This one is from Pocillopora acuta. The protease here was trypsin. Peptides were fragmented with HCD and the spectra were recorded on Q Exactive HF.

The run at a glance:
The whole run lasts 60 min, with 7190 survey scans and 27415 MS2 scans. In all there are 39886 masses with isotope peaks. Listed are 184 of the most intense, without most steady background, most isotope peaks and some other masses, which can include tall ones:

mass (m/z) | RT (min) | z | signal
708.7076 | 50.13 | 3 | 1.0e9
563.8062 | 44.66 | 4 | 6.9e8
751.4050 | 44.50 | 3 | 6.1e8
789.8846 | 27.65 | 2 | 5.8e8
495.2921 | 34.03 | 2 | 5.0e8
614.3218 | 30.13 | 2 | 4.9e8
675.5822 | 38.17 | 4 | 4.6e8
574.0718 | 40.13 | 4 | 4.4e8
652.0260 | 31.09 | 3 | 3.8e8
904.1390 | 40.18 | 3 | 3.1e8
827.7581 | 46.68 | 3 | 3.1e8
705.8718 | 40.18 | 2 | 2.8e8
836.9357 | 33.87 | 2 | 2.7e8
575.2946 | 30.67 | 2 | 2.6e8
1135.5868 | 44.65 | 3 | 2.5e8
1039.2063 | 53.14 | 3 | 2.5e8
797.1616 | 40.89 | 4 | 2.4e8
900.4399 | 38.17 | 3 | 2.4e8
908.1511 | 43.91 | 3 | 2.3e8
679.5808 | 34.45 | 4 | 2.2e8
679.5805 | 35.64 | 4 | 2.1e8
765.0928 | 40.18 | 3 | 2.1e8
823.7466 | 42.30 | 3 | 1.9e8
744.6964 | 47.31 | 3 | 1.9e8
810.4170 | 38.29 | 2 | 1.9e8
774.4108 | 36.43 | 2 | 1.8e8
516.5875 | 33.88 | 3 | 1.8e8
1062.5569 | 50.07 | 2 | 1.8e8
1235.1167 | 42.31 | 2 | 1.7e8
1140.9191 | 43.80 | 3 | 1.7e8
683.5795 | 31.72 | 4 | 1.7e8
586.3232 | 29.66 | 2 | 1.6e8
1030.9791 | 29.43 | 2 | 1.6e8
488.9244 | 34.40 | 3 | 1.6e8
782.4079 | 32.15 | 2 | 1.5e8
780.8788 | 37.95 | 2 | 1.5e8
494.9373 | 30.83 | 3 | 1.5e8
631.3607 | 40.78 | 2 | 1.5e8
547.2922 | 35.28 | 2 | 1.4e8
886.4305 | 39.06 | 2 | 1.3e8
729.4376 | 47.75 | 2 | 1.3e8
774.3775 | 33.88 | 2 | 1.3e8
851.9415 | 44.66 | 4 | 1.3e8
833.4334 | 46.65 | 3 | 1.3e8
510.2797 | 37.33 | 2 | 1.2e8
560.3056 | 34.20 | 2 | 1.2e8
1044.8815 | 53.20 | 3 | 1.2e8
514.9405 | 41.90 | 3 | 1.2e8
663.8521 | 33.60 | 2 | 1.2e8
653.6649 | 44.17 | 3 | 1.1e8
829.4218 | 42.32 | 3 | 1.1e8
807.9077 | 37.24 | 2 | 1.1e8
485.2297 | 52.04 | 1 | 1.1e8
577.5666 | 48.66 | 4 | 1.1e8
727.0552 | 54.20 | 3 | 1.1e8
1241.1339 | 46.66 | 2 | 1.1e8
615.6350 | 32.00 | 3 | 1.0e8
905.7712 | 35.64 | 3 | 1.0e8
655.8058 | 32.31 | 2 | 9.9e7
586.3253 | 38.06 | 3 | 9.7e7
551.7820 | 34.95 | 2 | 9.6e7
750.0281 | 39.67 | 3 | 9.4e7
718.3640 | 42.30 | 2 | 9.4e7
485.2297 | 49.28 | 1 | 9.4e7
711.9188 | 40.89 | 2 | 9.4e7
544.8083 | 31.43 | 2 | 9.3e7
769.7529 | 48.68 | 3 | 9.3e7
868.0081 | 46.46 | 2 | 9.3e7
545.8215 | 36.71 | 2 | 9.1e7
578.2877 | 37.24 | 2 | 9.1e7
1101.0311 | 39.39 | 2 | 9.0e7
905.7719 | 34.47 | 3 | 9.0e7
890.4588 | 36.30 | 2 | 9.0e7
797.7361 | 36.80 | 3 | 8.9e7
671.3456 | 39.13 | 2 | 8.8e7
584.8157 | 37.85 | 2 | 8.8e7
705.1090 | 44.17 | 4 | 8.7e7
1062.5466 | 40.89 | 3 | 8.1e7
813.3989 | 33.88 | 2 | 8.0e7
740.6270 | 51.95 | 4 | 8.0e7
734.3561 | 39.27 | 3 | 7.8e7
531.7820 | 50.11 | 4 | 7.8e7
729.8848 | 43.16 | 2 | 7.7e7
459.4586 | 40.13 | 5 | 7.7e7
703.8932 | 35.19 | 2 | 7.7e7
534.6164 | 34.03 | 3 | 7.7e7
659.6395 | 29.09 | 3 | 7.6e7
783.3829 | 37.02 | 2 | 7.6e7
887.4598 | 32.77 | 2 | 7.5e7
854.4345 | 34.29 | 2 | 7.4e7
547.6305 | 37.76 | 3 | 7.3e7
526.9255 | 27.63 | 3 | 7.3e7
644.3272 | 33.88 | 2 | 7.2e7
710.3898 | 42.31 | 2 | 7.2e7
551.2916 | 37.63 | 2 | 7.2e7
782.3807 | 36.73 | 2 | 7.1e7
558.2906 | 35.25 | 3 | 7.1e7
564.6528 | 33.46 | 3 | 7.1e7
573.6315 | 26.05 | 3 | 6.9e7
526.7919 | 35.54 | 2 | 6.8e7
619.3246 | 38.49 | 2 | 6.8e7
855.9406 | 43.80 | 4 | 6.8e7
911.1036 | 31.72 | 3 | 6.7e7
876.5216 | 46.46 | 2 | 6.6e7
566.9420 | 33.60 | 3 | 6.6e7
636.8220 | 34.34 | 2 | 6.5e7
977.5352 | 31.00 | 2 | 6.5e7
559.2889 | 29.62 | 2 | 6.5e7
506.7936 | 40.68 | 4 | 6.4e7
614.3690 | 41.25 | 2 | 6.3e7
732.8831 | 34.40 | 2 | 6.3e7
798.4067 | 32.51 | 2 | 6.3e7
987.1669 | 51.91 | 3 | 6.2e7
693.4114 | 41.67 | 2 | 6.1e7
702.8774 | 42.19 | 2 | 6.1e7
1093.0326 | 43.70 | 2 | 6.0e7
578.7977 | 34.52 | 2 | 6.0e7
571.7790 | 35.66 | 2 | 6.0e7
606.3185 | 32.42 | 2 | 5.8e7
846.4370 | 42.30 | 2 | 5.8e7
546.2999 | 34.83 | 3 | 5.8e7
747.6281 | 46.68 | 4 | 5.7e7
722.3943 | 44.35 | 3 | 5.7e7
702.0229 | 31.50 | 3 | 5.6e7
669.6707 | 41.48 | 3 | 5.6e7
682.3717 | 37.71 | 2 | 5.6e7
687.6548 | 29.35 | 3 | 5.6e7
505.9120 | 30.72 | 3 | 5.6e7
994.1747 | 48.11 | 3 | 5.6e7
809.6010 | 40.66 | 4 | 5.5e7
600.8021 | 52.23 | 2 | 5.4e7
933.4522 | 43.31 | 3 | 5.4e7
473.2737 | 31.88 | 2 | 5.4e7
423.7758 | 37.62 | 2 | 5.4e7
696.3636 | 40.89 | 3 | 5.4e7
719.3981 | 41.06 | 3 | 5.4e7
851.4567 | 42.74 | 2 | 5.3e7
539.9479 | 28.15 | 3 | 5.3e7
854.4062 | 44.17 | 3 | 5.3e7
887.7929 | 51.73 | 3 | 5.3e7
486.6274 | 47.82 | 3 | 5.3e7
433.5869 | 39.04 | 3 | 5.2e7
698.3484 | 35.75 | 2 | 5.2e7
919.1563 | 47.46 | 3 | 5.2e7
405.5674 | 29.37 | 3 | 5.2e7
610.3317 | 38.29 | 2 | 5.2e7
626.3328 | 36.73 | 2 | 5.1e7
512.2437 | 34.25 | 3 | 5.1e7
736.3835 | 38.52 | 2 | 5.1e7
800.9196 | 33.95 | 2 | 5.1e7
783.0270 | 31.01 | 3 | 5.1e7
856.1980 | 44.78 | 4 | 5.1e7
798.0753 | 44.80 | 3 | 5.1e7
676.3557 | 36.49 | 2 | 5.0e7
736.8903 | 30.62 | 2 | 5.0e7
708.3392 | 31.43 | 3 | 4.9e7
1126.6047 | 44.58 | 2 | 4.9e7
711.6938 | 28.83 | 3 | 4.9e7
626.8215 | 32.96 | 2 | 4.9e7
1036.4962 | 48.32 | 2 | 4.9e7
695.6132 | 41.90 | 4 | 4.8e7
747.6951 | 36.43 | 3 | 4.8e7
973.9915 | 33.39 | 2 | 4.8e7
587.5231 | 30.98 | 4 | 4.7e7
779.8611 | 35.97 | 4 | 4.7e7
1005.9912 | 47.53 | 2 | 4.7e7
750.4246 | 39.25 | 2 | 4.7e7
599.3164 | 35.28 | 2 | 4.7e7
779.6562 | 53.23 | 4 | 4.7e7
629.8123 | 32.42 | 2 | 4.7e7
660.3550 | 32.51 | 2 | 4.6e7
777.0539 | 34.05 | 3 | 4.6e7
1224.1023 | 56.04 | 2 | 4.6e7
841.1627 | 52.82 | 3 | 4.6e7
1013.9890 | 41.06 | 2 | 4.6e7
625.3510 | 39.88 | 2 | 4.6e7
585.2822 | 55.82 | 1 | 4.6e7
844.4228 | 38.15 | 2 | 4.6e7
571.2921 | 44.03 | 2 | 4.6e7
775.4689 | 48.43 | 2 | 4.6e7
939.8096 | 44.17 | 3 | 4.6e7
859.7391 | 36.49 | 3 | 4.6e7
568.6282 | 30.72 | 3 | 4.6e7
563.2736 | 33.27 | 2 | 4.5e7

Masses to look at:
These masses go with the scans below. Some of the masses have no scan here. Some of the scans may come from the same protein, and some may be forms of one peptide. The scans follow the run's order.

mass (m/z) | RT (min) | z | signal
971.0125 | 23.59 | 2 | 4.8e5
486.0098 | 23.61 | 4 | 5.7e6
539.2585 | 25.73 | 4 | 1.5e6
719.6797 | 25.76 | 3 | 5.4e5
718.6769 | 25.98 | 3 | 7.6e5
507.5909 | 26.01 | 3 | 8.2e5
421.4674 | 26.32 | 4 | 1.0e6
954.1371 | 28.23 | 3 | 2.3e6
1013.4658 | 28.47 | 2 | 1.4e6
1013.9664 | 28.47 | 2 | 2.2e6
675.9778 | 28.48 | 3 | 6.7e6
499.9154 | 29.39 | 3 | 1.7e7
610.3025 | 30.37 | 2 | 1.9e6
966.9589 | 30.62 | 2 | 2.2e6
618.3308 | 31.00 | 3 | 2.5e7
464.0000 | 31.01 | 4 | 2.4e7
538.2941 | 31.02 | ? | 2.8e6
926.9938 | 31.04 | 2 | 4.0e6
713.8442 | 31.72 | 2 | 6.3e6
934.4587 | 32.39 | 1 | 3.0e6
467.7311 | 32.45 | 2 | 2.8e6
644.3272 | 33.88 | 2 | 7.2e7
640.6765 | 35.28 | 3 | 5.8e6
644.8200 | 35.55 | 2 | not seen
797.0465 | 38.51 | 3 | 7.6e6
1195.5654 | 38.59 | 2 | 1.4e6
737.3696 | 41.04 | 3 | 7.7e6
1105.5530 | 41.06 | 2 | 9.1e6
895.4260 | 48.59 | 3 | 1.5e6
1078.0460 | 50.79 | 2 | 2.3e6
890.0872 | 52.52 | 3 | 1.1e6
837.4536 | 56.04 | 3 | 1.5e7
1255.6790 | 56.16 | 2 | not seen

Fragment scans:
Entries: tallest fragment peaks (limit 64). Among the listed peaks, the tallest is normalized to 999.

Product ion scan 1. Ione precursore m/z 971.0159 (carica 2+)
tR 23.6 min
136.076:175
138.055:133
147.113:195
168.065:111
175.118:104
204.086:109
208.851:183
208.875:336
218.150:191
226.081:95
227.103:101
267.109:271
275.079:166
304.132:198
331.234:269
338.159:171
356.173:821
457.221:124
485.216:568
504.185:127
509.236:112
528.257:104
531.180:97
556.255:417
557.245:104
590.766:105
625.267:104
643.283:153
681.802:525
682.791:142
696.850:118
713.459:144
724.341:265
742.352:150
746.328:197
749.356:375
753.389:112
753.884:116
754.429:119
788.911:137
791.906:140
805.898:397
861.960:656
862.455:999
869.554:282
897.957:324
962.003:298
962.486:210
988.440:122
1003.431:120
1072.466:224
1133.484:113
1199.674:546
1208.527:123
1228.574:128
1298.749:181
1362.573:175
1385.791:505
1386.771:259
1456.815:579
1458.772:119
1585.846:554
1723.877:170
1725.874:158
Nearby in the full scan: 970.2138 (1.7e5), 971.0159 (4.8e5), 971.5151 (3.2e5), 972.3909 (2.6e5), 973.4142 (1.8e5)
Labelled peaks:
147.11: y1 +K
218.15: y2 +A
331.23: y3 +L
713.46: y7
869.55: y8 +R
1199.67: y11 +SQD
1298.75: y12 +V
1385.79: y13 +S
1456.82: y14 +A
1585.85: y15 +E
861.96: y16^2 +H
356.17: b3 +AFH
485.22: b4 +E
556.26: b5 +A
643.28: b6 +S
742.35: b7 +V
1072.47: b10 +SQD
1228.57: b11 +R
749.36: b14^2 +PTA
805.90: b15^2 +I
1723.88: b16 +L
862.46: b16^2
897.96: b17^2 +A
338.16: b3-H2O
625.27: b6-H2O
724.34: b7-H2O
457.22: a4
528.26: a5
962.00: parent-H2O^2
962.49: parent-NH3^2
267.11: internal HE
Match: AFHEASVSQDRPTAILAK [0.99]
Protein: Transketolase (pdam_00003282, A0A3M6TIH2, Pocillopora damicornis)

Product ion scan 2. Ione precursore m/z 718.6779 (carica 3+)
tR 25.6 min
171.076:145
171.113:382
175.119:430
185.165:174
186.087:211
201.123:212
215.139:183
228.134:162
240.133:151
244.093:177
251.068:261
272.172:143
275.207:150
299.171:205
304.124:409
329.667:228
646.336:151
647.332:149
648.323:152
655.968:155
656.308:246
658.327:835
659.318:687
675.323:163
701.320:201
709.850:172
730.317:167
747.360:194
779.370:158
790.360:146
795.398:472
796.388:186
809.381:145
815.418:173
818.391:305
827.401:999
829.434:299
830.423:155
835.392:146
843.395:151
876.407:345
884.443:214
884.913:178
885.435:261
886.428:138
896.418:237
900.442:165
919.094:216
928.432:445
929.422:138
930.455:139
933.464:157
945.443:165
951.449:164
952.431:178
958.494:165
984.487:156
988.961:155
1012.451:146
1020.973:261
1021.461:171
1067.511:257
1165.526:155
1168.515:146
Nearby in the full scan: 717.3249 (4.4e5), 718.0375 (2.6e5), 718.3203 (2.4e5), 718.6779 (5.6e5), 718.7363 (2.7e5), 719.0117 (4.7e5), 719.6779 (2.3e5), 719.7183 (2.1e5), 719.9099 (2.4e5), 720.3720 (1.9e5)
Labelled peaks:
275.21: y2 +KK
930.46: y7
1067.51: y8 +H
827.40: y13^2
884.91: y14^2 +D
928.43: y15^2 +S
1020.97: y17^2 +GQ
171.11: b2 +LG
299.17: b3 +Q
795.40: y13-CH4SO^2
818.39: y13-H2O^2
876.41: y14-NH3^2
1012.45: y17-NH3^2
Match: LGQSDPTM[Oxidation]LQHDFETYKK [0.99]
Protein: Transketolase (pdam_00003282, A0A3M6TIH2, Pocillopora damicornis)

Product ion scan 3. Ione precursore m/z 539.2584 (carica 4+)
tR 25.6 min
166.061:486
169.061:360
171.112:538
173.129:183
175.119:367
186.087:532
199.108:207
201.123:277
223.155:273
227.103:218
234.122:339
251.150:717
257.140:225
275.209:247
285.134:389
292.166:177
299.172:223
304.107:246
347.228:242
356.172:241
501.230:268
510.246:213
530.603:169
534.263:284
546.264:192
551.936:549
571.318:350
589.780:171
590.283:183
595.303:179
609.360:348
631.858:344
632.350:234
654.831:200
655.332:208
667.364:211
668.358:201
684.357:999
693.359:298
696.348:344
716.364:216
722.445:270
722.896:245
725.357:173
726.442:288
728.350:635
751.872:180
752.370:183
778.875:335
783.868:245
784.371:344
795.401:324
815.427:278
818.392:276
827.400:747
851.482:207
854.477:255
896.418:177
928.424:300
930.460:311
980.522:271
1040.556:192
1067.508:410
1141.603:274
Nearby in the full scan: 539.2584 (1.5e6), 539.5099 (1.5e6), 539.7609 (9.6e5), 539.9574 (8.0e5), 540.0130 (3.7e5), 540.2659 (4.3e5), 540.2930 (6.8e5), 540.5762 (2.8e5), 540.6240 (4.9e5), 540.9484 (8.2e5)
Same neutral mass as scan 2, in a different charge state and at about the same time. Shared peaks include that scan's b2, b3, y2, y7, y8, y13^2 and y15^2.
Labelled peaks:
275.21: y2 +KK
668.36: y5 +ETY
815.43: y6 +F
930.46: y7 +D
1067.51: y8 +H
534.26: y8^2
654.83: y10^2 +LQ
728.35: y11^2 +M[Oxidation]
778.88: y12^2 +T
827.40: y13^2 +P
551.94: y13^3
590.28: y14^3 +D
928.42: y15^2 +S
171.11: b2 +LG
299.17: b3 +Q
501.23: b5 +SD
589.78: y9-NH3^2
696.35: y11-CH4SO^2
795.40: y13-CH4SO^2
818.39: y13-H2O^2
655.33: y10^2 isotope
Match: LGQSDPTM[Oxidation]LQHDFETYKK [0.99]
Protein: Transketolase (pdam_00003282, A0A3M6TIH2, Pocillopora damicornis)

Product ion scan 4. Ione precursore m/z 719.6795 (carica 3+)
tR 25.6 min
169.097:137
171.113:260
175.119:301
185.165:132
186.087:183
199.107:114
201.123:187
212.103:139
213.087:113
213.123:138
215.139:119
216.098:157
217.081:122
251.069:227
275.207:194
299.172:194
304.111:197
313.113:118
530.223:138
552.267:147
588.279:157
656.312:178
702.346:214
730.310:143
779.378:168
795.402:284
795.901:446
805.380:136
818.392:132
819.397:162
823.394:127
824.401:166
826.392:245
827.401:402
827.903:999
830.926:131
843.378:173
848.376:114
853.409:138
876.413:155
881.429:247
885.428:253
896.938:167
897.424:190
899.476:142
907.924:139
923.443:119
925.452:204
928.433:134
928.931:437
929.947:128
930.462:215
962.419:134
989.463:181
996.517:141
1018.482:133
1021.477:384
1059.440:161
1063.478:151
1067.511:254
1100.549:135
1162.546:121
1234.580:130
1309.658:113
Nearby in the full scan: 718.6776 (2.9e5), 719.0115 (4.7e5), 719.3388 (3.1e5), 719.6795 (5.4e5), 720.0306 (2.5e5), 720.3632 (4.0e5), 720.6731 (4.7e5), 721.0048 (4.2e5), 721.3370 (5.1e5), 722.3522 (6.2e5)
Labelled peaks:
275.21: y2 +KK
930.46: y7
1067.51: y8 +H
827.40: y13^2
928.43: y15^2 +SD
171.11: b2 +LG
299.17: b3 +Q
795.40: y13-CH4SO^2
818.39: y13-H2O^2
876.41: y14-NH3^2
795.90: y13-CH4SO^2 isotope
827.90: y13^2 isotope
928.93: y15^2 isotope
Match: LGQSDPTM[Oxidation]LQHDFETYKK at M+3 [0.65]; or LGQSDPTM[Oxidation]LQ[Deamidated]HDFETYKK at M+2 [0.10]
Deamidation and a 13C precursor both add about 1 Da.
Protein: Transketolase (pdam_00003282, A0A3M6TIH2, Pocillopora damicornis), if the peptide is right

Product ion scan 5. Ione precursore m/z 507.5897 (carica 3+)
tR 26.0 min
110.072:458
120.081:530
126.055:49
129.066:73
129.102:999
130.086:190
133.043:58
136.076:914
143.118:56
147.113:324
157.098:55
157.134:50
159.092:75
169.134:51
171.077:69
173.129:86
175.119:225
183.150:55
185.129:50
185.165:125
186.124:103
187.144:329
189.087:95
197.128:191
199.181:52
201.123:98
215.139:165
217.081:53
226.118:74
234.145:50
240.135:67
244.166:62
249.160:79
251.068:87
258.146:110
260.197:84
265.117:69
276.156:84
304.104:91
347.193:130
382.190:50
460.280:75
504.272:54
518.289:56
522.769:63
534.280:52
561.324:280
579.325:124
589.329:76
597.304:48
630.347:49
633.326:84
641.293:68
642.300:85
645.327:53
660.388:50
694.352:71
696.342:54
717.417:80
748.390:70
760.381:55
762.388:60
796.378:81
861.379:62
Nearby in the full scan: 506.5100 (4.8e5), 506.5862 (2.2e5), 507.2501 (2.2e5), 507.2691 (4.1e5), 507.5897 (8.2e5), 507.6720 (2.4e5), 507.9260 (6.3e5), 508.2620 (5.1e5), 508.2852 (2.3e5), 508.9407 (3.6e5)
Labelled peaks:
147.11: y1 +K
276.16: y2 +E
347.19: y3 +A
460.28: y4 +L
561.32: y5 +T
660.39: y6 +V
717.42: y7 +G
641.29: b5
861.38: b7 +YG
129.10: y1-H2O
130.09: y1-NH3
258.15: y2-H2O
136.08: imm(Y)
Match: YKYADYGVTLAEK [0.90]
Protein: Voltage-dependent anion-selective channel protein 2 (pdam_00020582, A0A3M6UUF3, Pocillopora damicornis)

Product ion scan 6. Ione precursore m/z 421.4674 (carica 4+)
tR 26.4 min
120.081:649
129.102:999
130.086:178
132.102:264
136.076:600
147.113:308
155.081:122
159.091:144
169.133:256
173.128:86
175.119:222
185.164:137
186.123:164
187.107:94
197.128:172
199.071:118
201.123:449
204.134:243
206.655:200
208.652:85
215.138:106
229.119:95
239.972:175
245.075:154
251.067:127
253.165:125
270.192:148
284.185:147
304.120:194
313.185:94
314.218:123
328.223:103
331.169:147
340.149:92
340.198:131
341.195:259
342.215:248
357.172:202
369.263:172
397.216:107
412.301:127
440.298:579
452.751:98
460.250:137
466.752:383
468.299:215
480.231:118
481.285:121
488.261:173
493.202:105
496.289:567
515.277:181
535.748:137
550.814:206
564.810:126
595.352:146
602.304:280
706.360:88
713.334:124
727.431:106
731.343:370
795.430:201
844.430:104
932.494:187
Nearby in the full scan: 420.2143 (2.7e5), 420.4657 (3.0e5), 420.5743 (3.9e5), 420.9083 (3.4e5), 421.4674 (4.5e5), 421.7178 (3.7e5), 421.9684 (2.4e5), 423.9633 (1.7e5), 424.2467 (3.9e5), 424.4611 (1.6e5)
Labelled peaks:
147.11: y1 +K
204.13: y2 +G
341.20: y3 +H
488.26: y4 +F
602.30: y5 +N
731.34: y6 +E
844.43: y7 +L
480.23: y8^2 +D
186.12: b2 +GK
342.22: b4 +GV
496.29: b6 +PG
595.35: b7 +V
129.10: y1-H2O
130.09: y1-NH3
187.11: y2-NH3
713.33: y6-H2O
357.17: y6-H2O^2
535.75: y9-H2O^2
314.22: a4
120.08: imm(F)
Match: GKGVPGVEDLENFHGK [0.99]
Protein: Transketolase (pdam_00003282, A0A3M6TIH2, Pocillopora damicornis)

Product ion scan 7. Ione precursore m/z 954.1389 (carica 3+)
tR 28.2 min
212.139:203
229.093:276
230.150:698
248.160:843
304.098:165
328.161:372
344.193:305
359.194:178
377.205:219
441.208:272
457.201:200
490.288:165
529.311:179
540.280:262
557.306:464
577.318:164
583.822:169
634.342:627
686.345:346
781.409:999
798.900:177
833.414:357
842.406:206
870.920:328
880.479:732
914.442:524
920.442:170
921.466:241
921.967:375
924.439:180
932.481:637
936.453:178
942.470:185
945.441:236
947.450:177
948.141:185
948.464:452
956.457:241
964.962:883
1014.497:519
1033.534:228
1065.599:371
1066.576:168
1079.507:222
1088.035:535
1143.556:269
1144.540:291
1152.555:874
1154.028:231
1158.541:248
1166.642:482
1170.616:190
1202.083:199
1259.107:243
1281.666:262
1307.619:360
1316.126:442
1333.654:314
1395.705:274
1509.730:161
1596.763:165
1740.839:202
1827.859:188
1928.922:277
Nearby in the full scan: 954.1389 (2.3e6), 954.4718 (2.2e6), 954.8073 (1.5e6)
Labelled peaks:
248.16: y2 +TK
377.21: y3 +E
490.29: y4 +L
577.32: y5 +S
634.34: y6 +G
781.41: y7 +F
880.48: y8 +V
1065.60: y10 +GK
1166.64: y11 +T
583.82: y11^2
1281.67: y12 +D
1395.71: y13 +N
1509.73: y14 +N
1596.76: y15 +S
798.90: y15^2
842.41: y16^2 +S
1740.84: y17 +G
870.92: y17^2
1827.86: y18 +S
914.44: y18^2
1928.92: y19 +T
964.96: y19^2
1014.50: y20^2 +V
1088.04: y21^2 +F
1152.56: y22^2 +E
1202.08: y23^2 +V
1259.11: y24^2 +N
1316.13: y25^2 +N
230.15: b2 +TK
344.19: b3 +N
557.31: b5 +NV
686.35: b6 +E
833.41: b7 +F
932.48: b8 +V
1033.53: b9 +T
359.19: y3-H2O
956.46: y19-NH3^2
1079.51: y21-NH3^2
1143.56: y22-H2O^2
1307.62: y25-NH3^2
212.14: b2-H2O
441.21: b4-NH3
540.28: b5-NH3
1333.65: b13-H2O
529.31: a5
948.14: parent-H2O^3
948.46: parent-NH3^3
229.09: internal NN
328.16: internal NNV
457.20: internal NNVE
Match: TKNNVEFVTSGSSNNDTGKVFGSLETK [0.99]
Protein: Voltage-dependent anion-selective channel protein 2 (pdam_00020582, A0A3M6UUF3, Pocillopora damicornis)

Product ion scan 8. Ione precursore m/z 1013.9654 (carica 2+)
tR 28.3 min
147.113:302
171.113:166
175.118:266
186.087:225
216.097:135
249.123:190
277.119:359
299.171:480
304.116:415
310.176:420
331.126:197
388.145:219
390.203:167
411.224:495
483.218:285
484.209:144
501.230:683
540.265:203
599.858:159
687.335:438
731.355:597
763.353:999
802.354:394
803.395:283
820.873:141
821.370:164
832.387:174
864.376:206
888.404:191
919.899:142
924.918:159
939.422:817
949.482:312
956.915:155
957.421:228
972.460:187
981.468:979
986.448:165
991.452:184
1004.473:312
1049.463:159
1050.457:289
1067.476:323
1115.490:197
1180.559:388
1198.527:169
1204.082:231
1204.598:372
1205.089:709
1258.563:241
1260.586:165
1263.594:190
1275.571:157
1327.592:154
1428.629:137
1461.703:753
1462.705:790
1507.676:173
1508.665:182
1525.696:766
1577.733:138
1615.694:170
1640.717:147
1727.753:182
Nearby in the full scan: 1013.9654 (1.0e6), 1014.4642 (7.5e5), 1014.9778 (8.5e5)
Labelled peaks:
147.11: y1 +K
310.18: y2 +Y
411.22: y3 +T
540.27: y4 +E
687.34: y5 +F
802.35: y6 +D
939.42: y7 +H
1067.48: y8 +Q
1180.56: y9 +L
1327.59: y10 +M[Oxidation]
1428.63: y11 +T
1525.70: y12 +P
763.35: y12^2
1640.72: y13 +D
820.87: y13^2
1727.75: y14 +S
864.38: y14^2
956.92: y16^2 +GQ
171.11: b2 +LG
299.17: b3 +Q
501.23: b5 +SD
1615.69: b14
1049.46: y8-H2O
1050.46: y8-NH3
1263.59: y10-CH4SO
1461.70: y12-CH4SO
1507.68: y12-H2O
1508.67: y12-NH3
731.36: y12-CH4SO^2
832.39: y14-CH4SO^2
919.90: y15-NH3^2
924.92: y16-CH4SO^2
483.22: b5-H2O
484.21: b5-NH3
981.47: parent-CH4SO^2
186.09: internal GQ
216.10: internal QS
249.12: internal FE-CO
277.12: internal FE
331.13: internal QSD
388.15: internal GQSD
821.37: y13^2 isotope
957.42: y16^2 isotope
1462.71: y12-CH4SO isotope
Match: LGQSDPTM[Oxidation]LQHDFETYK at M+1 [0.99]
Protein: Transketolase (pdam_00003282, A0A3M6TIH2, Pocillopora damicornis)

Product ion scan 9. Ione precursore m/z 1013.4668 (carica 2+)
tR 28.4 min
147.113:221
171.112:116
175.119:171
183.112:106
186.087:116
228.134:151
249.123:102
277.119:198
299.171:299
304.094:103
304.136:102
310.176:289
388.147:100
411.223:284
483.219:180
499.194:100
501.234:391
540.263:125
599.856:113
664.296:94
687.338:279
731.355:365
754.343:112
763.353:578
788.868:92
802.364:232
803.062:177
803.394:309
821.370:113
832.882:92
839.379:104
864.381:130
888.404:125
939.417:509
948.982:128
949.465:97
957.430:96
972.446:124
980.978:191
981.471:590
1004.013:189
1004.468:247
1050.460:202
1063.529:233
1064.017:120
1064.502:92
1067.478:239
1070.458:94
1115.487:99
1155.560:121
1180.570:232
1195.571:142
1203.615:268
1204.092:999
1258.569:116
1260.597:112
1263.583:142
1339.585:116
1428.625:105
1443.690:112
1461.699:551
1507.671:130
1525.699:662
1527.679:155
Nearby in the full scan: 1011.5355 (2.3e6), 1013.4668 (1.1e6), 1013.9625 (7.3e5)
Against scan 3, the neutral mass is about 128.09 Da lighter. The peaks in common include scan 3's b2, b3 and b5. Moved by the same mass, divided by the ion's charge: scan 3's y5 to 540.26 (y4 here), y6 to 687.34 (y5 here), y7 to 802.36 (y6 here), y8 to 939.42 (y7 here), y11^2 to 664.30 (y10^2 here).
Labelled peaks:
147.11: y1 +K
310.18: y2 +Y
411.22: y3 +T
540.26: y4 +E
687.34: y5 +F
802.36: y6 +D
939.42: y7 +H
1067.48: y8 +Q
1180.57: y9 +L
664.30: y10^2 +M[Oxidation]
1428.63: y11 +T
1525.70: y12 +P
763.35: y12^2
864.38: y14^2 +SD
171.11: b2 +LG
299.17: b3 +Q
501.23: b5 +SD
1339.59: b12
1050.46: y8-NH3
1461.70: y12-CH4SO
1507.67: y12-H2O
731.36: y12-CH4SO^2
754.34: y12-H2O^2
483.22: b5-H2O
1004.47: parent-H2O^2
186.09: internal GQ
249.12: internal FE-CO
277.12: internal FE
388.15: internal GQSD
Match: LGQSDPTM[Oxidation]LQHDFETYK [0.99]
Protein: Transketolase (pdam_00003282, A0A3M6TIH2, Pocillopora damicornis)

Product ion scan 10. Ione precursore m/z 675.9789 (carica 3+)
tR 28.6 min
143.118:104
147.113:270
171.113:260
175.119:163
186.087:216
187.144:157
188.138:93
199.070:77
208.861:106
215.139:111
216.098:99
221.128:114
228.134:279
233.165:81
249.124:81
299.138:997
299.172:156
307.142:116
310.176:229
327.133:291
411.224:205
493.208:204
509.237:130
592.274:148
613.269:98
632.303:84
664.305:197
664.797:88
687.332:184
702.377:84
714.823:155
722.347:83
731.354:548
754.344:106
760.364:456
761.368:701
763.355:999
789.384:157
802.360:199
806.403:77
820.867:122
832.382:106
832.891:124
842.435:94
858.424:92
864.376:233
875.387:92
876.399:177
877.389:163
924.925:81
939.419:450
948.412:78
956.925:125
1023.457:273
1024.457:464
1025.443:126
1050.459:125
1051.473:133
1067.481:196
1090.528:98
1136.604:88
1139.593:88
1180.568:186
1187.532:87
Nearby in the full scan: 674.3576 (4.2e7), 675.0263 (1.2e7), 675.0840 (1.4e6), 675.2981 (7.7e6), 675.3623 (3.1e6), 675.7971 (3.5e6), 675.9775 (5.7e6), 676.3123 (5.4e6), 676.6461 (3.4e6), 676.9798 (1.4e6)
Same neutral mass as scan 9, in a different charge state and at about the same time. Shared peaks include scan 9's y5, y6, y7, y8, y9, y10^2, y12^2 and y14^2.
Labelled peaks:
147.11: y1 +K
310.18: y2 +Y
411.22: y3 +T
687.33: y5 +FE
802.36: y6 +D
939.42: y7 +H
1067.48: y8 +Q
1180.57: y9 +L
664.31: y10^2 +M[Oxidation]
714.82: y11^2 +T
763.36: y12^2 +P
820.87: y13^2 +D
864.38: y14^2 +S
956.93: y16^2 +GQ
171.11: b2 +LG
299.17: b3 +Q
1050.46: y8-NH3
632.30: y10-CH4SO^2
731.35: y12-CH4SO^2
754.34: y12-H2O^2
832.38: y14-CH4SO^2
924.93: y16-CH4SO^2
948.41: y16-NH3^2
143.12: a2
832.89: y14-CH4SO^2 isotope
Match: LGQSDPTM[Oxidation]LQHDFETYK [0.99]
Protein: Transketolase (pdam_00003282, A0A3M6TIH2, Pocillopora damicornis)

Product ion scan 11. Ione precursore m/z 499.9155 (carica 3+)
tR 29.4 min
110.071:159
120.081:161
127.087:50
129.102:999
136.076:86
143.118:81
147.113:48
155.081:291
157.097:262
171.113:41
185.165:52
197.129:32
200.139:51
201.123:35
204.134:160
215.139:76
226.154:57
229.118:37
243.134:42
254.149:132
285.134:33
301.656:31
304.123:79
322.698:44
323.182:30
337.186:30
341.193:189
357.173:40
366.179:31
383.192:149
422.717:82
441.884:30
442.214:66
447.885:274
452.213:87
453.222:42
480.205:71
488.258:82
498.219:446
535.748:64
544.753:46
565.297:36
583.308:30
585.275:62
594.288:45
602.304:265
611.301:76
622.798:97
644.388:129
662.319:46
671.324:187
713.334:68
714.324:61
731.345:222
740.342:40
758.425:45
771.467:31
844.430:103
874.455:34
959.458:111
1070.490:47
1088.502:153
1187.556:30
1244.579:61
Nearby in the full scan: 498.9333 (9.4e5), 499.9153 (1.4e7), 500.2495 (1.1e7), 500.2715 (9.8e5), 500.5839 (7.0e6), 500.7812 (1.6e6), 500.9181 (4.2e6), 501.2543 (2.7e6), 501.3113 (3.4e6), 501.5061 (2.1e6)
Against scan 6, the neutral mass is about 185.12 Da lighter. Recurring here: that scan's y1, y2, y3, y4, y5, y6 and y7. Shifted by that mass: that scan's b4 to 157.10 (b2 here).
Labelled peaks:
147.11: y1 +K
204.13: y2 +G
341.19: y3 +H
488.26: y4 +F
602.30: y5 +N
301.66: y5^2
731.35: y6 +E
366.18: y6^2
844.43: y7 +L
422.72: y7^2
959.46: y8 +D
1088.50: y9 +E
544.75: y9^2
594.29: y10^2 +V
1244.58: y11 +G
622.80: y11^2
671.32: y12^2 +P
447.89: y12^3
157.10: b2 +GV
254.15: b3 +P
323.18: y3-H2O
585.28: y5-NH3
713.33: y6-H2O
714.32: y6-NH3
357.17: y6-H2O^2
1070.49: y9-H2O
535.75: y9-H2O^2
662.32: y12-H2O^2
129.10: a2
226.15: a3
127.09: internal PG-CO
155.08: internal PG
197.13: internal VP
201.12: internal VE-CO
215.14: internal LE-CO
229.12: internal VE
243.13: internal LE
285.13: internal FH
383.19: internal PGVE
498.22: internal PGVED
611.30: internal PGVEDL
110.07: imm(H)
120.08: imm(F)
Match: GVPGVEDLENFHGK [0.99]
Protein: Transketolase (pdam_00003282, A0A3M6TIH2, Pocillopora damicornis)

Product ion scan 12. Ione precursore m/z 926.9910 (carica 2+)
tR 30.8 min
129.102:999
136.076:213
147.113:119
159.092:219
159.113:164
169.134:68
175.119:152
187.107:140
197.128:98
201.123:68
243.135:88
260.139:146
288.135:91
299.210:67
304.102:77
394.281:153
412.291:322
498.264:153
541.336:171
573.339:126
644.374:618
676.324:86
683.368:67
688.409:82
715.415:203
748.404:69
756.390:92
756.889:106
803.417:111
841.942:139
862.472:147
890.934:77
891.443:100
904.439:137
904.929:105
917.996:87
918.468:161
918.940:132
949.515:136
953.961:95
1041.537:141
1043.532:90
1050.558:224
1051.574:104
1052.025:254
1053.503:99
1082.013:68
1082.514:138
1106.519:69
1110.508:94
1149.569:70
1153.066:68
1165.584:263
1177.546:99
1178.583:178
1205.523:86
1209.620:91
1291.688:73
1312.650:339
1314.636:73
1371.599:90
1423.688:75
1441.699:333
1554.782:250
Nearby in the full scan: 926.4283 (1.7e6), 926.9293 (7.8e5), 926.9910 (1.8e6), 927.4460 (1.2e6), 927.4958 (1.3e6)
Labelled peaks:
147.11: y1 +K
644.37: y6
715.42: y7 +A
862.47: y8 +F
949.52: y9 +S
1050.56: y10 +T
1165.58: y11 +D
1312.65: y12 +F
1441.70: y13 +E
1554.78: y14 +L
841.94: y15^2 +K
299.21: b3 +GLK
412.29: b4 +L
541.34: b5 +E
688.41: b6 +F
1209.62: b11
129.10: y1-H2O
1423.69: y13-H2O
394.28: b4-H2O
918.00: parent-H2O^2
243.14: internal LE
498.26: internal PNTGK
Match: GLKLEFDTSFAPNTGKK [0.99]
Protein: Voltage-dependent anion-selective channel protein 2 (pdam_00020582, A0A3M6UUF3, Pocillopora damicornis)

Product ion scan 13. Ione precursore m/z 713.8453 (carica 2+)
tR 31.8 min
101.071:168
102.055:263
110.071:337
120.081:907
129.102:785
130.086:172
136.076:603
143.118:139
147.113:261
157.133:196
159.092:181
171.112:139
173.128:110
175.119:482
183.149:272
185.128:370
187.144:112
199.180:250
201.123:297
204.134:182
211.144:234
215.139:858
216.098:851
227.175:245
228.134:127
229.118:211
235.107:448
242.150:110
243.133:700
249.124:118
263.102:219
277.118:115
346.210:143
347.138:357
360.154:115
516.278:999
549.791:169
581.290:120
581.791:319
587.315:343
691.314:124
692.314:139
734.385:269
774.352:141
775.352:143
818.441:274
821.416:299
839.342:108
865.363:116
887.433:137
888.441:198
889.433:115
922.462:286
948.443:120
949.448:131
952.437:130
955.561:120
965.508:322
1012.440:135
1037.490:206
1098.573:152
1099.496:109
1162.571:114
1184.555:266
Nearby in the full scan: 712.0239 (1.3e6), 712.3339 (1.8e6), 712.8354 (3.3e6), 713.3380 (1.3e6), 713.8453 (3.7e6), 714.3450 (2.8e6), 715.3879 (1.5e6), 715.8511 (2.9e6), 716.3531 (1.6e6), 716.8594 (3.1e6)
Labelled peaks:
147.11: y1 +K
204.13: y2 +G
516.28: y5 +PNT
587.32: y6 +A
734.39: y7 +F
821.42: y8 +S
922.46: y9 +T
1037.49: y10 +D
1184.56: y11 +F
243.13: b2 +LE
129.10: y1-H2O
130.09: y1-NH3
215.14: a2
102.06: imm(E)
120.08: imm(F)
Match: LEFDTSFAPNTGK [0.99]
Protein: Voltage-dependent anion-selective channel protein 2 (pdam_00020582, A0A3M6UUF3, Pocillopora damicornis)

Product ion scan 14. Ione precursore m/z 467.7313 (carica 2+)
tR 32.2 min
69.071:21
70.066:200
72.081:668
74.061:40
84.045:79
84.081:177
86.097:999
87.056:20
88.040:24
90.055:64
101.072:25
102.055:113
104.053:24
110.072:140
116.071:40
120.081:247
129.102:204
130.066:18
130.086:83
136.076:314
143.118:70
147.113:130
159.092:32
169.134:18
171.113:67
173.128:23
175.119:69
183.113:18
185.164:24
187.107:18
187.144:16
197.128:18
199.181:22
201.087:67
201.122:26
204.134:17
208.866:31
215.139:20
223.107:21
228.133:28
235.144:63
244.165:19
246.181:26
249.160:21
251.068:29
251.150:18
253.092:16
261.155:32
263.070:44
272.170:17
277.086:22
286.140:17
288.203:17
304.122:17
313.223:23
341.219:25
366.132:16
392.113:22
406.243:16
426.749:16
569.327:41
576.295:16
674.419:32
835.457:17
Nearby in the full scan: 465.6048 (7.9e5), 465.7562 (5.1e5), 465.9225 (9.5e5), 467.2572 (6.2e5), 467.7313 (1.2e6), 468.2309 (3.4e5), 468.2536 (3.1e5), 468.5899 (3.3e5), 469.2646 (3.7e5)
Labelled peaks:
90.06: y1 +A
366.13: y3 +M[Oxidation]E
171.11: b2 +IG
341.22: b4 +LG
569.33: b6 +LD
201.09: y2-H2O
143.12: a2
313.22: a4
228.13: internal GLG
286.14: internal GLD
392.11: internal DM[Oxidation]E
84.05: imm(E-H2O)
86.10: imm(L/I)
88.04: imm(D)
102.06: imm(E)
104.05: imm(M)
Match: IGLGLDM[Oxidation]EA [0.95]
Protein: Voltage-dependent anion-selective channel protein 2 (pdam_00020582, A0A3M6UUF3, Pocillopora damicornis)

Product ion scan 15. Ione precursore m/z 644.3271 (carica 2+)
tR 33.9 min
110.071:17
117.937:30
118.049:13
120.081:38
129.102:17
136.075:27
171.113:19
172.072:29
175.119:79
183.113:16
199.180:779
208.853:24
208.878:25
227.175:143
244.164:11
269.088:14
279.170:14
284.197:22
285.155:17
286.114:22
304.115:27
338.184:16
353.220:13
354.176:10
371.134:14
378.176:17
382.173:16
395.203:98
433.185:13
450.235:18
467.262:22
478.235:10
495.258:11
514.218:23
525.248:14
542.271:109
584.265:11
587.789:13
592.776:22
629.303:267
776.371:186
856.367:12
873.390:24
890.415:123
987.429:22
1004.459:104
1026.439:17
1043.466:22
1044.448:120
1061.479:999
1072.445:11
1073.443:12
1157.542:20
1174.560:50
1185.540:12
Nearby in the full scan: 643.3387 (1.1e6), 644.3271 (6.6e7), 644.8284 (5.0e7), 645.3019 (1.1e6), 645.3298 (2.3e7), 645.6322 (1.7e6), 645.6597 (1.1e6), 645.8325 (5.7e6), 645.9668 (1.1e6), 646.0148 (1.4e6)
Labelled peaks:
175.12: y1 +R
338.18: y2 +Y
395.20: y3 +G
542.27: y4 +F
629.30: y5 +S
776.37: y6 +F
890.42: y7 +N
1004.46: y8 +N
1061.48: y9 +G
1174.56: y10 +I
587.79: y10^2
227.18: b2 +LI
284.20: b3 +G
378.18: y3-NH3
525.25: y4-NH3
873.39: y7-NH3
987.43: y8-NH3
1043.47: y9-H2O
1044.45: y9-NH3
1157.54: y10-NH3
495.26: b5-NH3
199.18: a2
171.11: internal IG
172.07: internal GN
285.16: internal IGN
286.11: internal GNN
382.17: internal FSF
433.19: internal GNNF
120.08: imm(F)
136.08: imm(Y)
Match: LIGNNFSFGYR [0.99]
Protein: Voltage-dependent anion-selective channel protein 2 (pdam_00020582, A0A3M6UUF3, Pocillopora damicornis)

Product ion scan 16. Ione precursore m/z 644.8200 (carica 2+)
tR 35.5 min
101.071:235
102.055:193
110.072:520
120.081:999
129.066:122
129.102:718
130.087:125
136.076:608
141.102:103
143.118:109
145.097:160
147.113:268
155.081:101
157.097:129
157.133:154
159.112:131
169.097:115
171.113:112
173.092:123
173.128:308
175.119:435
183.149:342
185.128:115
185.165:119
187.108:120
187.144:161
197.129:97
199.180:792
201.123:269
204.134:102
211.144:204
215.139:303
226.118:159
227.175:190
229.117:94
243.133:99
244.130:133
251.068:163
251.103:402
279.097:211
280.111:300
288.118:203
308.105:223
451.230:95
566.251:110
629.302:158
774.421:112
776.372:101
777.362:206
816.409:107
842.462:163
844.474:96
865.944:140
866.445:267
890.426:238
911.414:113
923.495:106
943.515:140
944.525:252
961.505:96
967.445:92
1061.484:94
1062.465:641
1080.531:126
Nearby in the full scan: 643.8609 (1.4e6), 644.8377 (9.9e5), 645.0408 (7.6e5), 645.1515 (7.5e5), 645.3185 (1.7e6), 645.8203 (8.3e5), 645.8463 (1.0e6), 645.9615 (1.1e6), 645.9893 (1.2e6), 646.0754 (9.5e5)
Relative to scan 15, this peptide measures about 0.99 Da heavier. Shared peaks include scan 15's b2, y1, y5 and y6. Moved by the same mass: scan 15's y9 to 1062.47.
Labelled peaks:
175.12: y1 +R
629.30: y5
776.37: y6 +F
1062.47: y9 +GN[Deamidated]N
227.18: b2 +LI
199.18: a2
120.08: imm(F)
136.08: imm(Y)
Match: LIGN[Deamidated]NFSFGYR [0.75]
Protein: Voltage-dependent anion-selective channel protein 2 (pdam_00020582, A0A3M6UUF3, Pocillopora damicornis), if the peptide is right

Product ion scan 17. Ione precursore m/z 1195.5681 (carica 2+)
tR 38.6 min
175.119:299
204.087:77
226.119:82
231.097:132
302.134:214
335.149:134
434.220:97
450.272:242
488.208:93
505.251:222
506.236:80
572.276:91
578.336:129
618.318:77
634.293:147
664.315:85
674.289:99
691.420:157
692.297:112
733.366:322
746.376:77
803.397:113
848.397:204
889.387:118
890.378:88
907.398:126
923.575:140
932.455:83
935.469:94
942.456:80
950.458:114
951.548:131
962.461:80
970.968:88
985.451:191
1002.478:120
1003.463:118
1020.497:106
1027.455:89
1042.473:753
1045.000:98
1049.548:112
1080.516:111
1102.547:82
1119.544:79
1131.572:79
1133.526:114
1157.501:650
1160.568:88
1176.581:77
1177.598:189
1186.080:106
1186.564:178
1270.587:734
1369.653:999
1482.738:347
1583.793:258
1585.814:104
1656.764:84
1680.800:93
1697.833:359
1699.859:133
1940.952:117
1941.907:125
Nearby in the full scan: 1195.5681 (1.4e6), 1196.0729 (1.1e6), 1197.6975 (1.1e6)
Labelled peaks:
175.12: y1 +R
335.15: y2 +C[Carbamidomethyl]
434.22: y3 +V
505.25: y4 +A
634.29: y5 +E
733.37: y6 +V
848.40: y7 +D
985.45: y8 +H
1042.47: y9 +G
1157.50: y10 +D
1270.59: y11 +I
1369.65: y12 +V
1482.74: y13 +I
1583.79: y14 +T
1697.83: y15 +N
942.46: y16^2 +W
1940.95: y17 +G
970.97: y17^2
231.10: b2 +TE
302.13: b3 +A
692.30: b6 +FGW
907.40: b8 +NT
1119.54: b10 +IV
1656.76: b15
1680.80: y15-NH3
962.46: y17-NH3^2
488.21: b5-H2O
674.29: b6-H2O
889.39: b8-H2O
890.38: b8-NH3
1002.48: b9-H2O
1003.46: b9-NH3
1186.08: parent-H2O^2
1186.56: parent-NH3^2
Match: TEAFGWNTIVIDGHDVEAVC[Carbamidomethyl]R at M+1 [0.99]
Protein: Transketolase (pdam_00003282, A0A3M6TIH2, Pocillopora damicornis)

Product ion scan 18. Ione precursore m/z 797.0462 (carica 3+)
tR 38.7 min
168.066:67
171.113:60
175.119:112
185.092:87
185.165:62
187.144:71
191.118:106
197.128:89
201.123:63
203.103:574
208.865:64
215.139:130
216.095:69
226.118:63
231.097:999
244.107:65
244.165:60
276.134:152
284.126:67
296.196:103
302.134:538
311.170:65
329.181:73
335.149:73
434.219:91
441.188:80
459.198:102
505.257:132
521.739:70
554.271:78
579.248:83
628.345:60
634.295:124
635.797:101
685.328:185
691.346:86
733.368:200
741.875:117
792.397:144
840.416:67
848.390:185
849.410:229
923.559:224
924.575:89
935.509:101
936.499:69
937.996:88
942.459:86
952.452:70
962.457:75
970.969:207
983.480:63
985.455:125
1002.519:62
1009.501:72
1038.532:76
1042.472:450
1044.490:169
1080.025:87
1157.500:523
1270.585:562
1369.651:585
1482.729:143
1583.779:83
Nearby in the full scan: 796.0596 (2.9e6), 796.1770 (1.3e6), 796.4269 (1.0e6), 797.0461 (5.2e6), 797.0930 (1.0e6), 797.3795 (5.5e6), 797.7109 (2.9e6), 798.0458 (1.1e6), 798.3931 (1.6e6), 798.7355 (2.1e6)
Labelled peaks:
175.12: y1 +R
335.15: y2 +C[Carbamidomethyl]
434.22: y3 +V
505.26: y4 +A
634.30: y5 +E
733.37: y6 +V
848.39: y7 +D
985.46: y8 +H
1042.47: y9 +G
521.74: y9^2
1157.50: y10 +D
579.25: y10^2
1270.59: y11 +I
635.80: y11^2
1369.65: y12 +V
685.33: y12^2
1482.73: y13 +I
741.88: y13^2
1583.78: y14 +T
792.40: y14^2
849.41: y15^2 +N
942.46: y16^2 +W
970.97: y17^2 +G
1044.49: y18^2 +F
1080.03: y19^2 +A
231.10: b2 +TE
302.13: b3 +A
840.42: y15-H2O^2
962.46: y17-NH3^2
284.13: b3-H2O
203.10: a2
171.11: internal AV
187.14: internal TI-CO
197.13: internal TI-H2O
215.14: internal TI
244.11: internal GW
276.13: internal AFG
311.17: internal NTI-H2O
329.18: internal NTI
459.20: internal GWNT
Match: TEAFGWNTIVIDGHDVEAVC[Carbamidomethyl]R [0.99]
Protein: Transketolase (pdam_00003282, A0A3M6TIH2, Pocillopora damicornis)

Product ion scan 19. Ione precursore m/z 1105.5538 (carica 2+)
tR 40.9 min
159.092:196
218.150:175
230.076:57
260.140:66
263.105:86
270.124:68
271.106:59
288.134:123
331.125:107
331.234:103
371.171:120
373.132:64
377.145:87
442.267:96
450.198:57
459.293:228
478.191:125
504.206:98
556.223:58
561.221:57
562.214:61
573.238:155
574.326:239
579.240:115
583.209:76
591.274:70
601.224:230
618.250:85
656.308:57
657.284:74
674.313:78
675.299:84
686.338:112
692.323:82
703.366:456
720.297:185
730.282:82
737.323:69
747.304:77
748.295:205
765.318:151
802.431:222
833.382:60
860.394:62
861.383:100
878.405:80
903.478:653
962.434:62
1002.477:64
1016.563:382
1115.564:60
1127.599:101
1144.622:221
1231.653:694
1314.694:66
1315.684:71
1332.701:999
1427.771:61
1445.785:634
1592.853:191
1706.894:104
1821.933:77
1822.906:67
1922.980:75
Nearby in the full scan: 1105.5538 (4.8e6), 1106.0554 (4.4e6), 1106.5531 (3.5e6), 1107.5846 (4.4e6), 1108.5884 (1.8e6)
Labelled peaks:
218.15: y2 +AK
331.23: y3 +I
459.29: y4 +Q
703.37: y6 +ED
802.43: y7 +V
903.48: y8 +T
1016.56: y9 +I
1144.62: y10 +Q
1231.65: y11 +S
1332.70: y12 +T
1445.79: y13 +L
1592.85: y14 +F
1706.89: y15 +N
1821.93: y16 +D
1922.98: y17 +T
288.13: b2 +WT
504.21: b4 +TD
618.25: b5 +N
765.32: b6 +F
878.41: b7 +L
442.27: y4-NH3
686.34: y6-NH3
1127.60: y10-NH3
1314.69: y12-H2O
1315.68: y12-NH3
1427.77: y13-H2O
270.12: b2-H2O
371.17: b3-H2O
601.22: b5-NH3
747.30: b6-H2O
748.30: b6-NH3
860.39: b7-H2O
861.38: b7-NH3
962.43: b8-NH3
260.14: a2
737.32: a6
230.08: internal DN
331.13: internal TDN
373.13: internal EDQ
377.15: internal DNF
478.19: internal TDNF
159.09: imm(W)
Match: WTTDNFLTSQITVEDQIAK [0.99]
Protein: Voltage-dependent anion-selective channel protein 2 (pdam_00020582, A0A3M6UUF3, Pocillopora damicornis)

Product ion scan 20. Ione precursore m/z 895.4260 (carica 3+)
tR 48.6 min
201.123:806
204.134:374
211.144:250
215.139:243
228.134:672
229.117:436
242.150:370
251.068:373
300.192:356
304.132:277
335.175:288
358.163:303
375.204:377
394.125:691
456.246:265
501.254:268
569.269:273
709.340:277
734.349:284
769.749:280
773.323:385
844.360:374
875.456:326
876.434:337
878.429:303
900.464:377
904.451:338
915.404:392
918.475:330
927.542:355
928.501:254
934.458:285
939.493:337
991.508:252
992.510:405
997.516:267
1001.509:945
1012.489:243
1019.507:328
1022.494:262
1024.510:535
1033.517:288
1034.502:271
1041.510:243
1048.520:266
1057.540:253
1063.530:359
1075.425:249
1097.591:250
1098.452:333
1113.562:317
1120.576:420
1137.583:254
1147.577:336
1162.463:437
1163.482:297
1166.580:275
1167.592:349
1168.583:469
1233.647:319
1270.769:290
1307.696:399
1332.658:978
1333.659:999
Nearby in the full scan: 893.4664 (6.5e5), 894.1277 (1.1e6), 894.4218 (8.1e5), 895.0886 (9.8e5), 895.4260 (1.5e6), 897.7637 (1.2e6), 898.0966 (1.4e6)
Labelled peaks:
204.13: y2 +GK
335.18: y3 +M
569.27: y5 +AY
773.32: y7 +GM[Oxidation]
844.36: y8 +A
915.40: y9 +A
1075.43: y10 +C[Carbamidomethyl]
1162.46: y11 +S
228.13: b2 +LN
375.20: b3 +F
1034.50: b10-H2O
1147.58: b11-H2O
1332.66: b13-H2O
1333.66: b13-NH3
Match: LNFVDFATGSLGQGLSC[Carbamidomethyl]AAGM[Oxidation]AYMGK at M+2 [0.90]
Protein: Transketolase (pdam_00003282, A0A3M6TIH2, Pocillopora damicornis)

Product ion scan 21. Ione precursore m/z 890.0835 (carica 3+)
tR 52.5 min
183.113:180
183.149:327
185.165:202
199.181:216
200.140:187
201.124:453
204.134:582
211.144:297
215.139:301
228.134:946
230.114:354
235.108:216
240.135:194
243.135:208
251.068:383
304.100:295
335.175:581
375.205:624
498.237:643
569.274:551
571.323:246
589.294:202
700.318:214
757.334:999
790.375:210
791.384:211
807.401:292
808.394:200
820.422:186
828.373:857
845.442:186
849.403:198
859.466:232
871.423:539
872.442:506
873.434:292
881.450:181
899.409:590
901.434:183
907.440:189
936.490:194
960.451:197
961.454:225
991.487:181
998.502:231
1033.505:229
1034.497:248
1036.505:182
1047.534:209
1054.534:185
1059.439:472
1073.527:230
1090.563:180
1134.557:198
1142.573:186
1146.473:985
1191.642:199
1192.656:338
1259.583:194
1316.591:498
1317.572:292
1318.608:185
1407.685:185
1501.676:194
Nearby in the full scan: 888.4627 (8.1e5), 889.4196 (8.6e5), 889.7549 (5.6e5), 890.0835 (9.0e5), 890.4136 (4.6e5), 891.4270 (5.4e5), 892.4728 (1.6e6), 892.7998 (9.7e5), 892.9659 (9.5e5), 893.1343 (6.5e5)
Labelled peaks:
204.13: y2 +GK
335.18: y3 +M
498.24: y4 +Y
569.27: y5 +A
700.32: y6 +M
757.33: y7 +G
828.37: y8 +A
899.41: y9 +A
1059.44: y10 +C[Carbamidomethyl]
1146.47: y11 +S
1316.59: y13 +GL
1501.68: y15 +GQ
228.13: b2 +LN
375.21: b3 +F
589.29: b5 +VD
807.40: b7 +FA
1407.69: b14
790.38: b7-NH3
1034.50: b10-H2O
200.14: a2
183.11: internal SL-H2O
201.12: internal SL
230.11: internal ATG
235.11: internal AY
791.38: b7-NH3 isotope
Match: LNFVDFATGSLGQGLSC[Carbamidomethyl]AAGMAYMGK at M+2 [0.98]
Protein: Transketolase (pdam_00003282, A0A3M6TIH2, Pocillopora damicornis)

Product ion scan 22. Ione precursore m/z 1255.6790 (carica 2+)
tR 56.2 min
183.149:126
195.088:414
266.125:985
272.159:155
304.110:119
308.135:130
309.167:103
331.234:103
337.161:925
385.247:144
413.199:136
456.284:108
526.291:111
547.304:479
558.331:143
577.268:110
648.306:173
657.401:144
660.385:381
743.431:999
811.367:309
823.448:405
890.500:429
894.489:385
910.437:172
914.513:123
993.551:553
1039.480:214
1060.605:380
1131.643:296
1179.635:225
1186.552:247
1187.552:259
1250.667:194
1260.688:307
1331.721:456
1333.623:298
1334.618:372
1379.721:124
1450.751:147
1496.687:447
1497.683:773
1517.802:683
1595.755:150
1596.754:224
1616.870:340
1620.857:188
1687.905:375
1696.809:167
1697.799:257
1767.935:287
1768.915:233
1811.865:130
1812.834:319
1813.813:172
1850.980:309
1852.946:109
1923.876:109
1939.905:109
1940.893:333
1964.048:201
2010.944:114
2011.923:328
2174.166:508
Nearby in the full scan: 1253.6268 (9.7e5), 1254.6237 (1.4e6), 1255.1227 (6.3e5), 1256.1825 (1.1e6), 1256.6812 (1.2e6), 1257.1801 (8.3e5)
Labelled peaks: none made
Match: not identified

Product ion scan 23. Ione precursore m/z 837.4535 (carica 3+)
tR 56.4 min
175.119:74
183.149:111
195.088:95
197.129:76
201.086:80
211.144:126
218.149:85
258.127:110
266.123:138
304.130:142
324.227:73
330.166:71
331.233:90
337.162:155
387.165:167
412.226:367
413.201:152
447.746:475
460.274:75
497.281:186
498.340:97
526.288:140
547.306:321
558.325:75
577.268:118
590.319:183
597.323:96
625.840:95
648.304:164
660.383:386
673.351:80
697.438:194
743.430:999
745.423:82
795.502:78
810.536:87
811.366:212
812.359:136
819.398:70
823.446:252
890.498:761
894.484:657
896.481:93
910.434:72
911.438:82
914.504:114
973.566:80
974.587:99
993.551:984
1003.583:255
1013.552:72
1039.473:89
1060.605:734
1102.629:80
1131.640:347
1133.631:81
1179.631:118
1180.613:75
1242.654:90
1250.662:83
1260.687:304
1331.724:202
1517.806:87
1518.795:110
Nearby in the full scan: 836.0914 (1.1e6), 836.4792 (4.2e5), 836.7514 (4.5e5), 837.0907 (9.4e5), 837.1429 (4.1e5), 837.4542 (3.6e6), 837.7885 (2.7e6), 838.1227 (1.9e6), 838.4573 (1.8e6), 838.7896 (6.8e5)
Labelled peaks: none made
Match: not identified

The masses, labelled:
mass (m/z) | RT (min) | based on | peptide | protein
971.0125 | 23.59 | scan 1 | AFHEASVSQDRPTAILAK | Transketolase (A0A3M6TIH2)
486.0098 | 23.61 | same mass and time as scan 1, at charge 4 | AFHEASVSQDRPTAILAK | Transketolase (A0A3M6TIH2)
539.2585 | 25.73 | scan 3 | LGQSDPTM[Oxidation]LQHDFETYKK | Transketolase (A0A3M6TIH2)
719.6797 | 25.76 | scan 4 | LGQSDPTM[Oxidation]LQHDFETYKK at M+3 (uncertain) | Transketolase (A0A3M6TIH2), if the peptide is right
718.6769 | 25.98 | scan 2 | LGQSDPTM[Oxidation]LQHDFETYKK | Transketolase (A0A3M6TIH2)
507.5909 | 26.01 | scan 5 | YKYADYGVTLAEK | Voltage-dependent anion-selective channel protein 2 (A0A3M6UUF3)
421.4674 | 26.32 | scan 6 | GKGVPGVEDLENFHGK | Transketolase (A0A3M6TIH2)
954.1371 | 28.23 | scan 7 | TKNNVEFVTSGSSNNDTGKVFGSLETK | Voltage-dependent anion-selective channel protein 2 (A0A3M6UUF3)
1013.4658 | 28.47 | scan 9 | LGQSDPTM[Oxidation]LQHDFETYK | Transketolase (A0A3M6TIH2)
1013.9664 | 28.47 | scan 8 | LGQSDPTM[Oxidation]LQHDFETYK at M+1 | Transketolase (A0A3M6TIH2)
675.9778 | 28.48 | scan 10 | LGQSDPTM[Oxidation]LQHDFETYK | Transketolase (A0A3M6TIH2)
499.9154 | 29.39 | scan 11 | GVPGVEDLENFHGK | Transketolase (A0A3M6TIH2)
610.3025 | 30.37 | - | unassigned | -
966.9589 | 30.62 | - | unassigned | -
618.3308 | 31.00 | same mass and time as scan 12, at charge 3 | GLKLEFDTSFAPNTGKK | Voltage-dependent anion-selective channel protein 2 (A0A3M6UUF3)
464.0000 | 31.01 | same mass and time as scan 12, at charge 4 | GLKLEFDTSFAPNTGKK | Voltage-dependent anion-selective channel protein 2 (A0A3M6UUF3)
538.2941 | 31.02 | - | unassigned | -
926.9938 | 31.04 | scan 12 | GLKLEFDTSFAPNTGKK | Voltage-dependent anion-selective channel protein 2 (A0A3M6UUF3)
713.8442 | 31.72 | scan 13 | LEFDTSFAPNTGK | Voltage-dependent anion-selective channel protein 2 (A0A3M6UUF3)
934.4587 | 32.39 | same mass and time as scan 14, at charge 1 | IGLGLDM[Oxidation]EA | Voltage-dependent anion-selective channel protein 2 (A0A3M6UUF3)
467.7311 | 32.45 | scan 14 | IGLGLDM[Oxidation]EA | Voltage-dependent anion-selective channel protein 2 (A0A3M6UUF3)
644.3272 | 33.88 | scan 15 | LIGNNFSFGYR | Voltage-dependent anion-selective channel protein 2 (A0A3M6UUF3)
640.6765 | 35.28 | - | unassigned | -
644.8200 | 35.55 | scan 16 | LIGN[Deamidated]NFSFGYR (uncertain) | Voltage-dependent anion-selective channel protein 2 (A0A3M6UUF3), if the peptide is right
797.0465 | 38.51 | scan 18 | TEAFGWNTIVIDGHDVEAVC[Carbamidomethyl]R | Transketolase (A0A3M6TIH2)
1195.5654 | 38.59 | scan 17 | TEAFGWNTIVIDGHDVEAVC[Carbamidomethyl]R at M+1 | Transketolase (A0A3M6TIH2)
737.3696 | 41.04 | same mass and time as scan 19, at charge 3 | WTTDNFLTSQITVEDQIAK | Voltage-dependent anion-selective channel protein 2 (A0A3M6UUF3)
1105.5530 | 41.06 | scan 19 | WTTDNFLTSQITVEDQIAK | Voltage-dependent anion-selective channel protein 2 (A0A3M6UUF3)
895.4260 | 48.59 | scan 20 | LNFVDFATGSLGQGLSC[Carbamidomethyl]AAGM[Oxidation]AYMGK at M+2 | Transketolase (A0A3M6TIH2)
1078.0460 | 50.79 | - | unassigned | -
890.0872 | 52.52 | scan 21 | LNFVDFATGSLGQGLSC[Carbamidomethyl]AAGMAYMGK at M+2 | Transketolase (A0A3M6TIH2)
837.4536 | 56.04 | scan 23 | unassigned | -
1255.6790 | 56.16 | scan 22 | unassigned | -

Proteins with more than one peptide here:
- Scans 1, 2, 3, 6, 8, 9, 10, 11, 17, 18, 20 and 21: 7 peptides of Transketolase (pdam_00003282, A0A3M6TIH2, Pocillopora damicornis). These scans cover residues 116-141, 188-205, 207-245 and 249-264 of its 623 residues. Scan 4 may belong here too.
- Scans 5, 7, 12, 13, 14, 15 and 19: 7 peptides of Voltage-dependent anion-selective channel protein 2 (pdam_00020582, A0A3M6UUF3, Pocillopora damicornis). These scans cover residues 35-110, 164-174 and 275-283 of its 283 residues. Scan 16 may belong here too.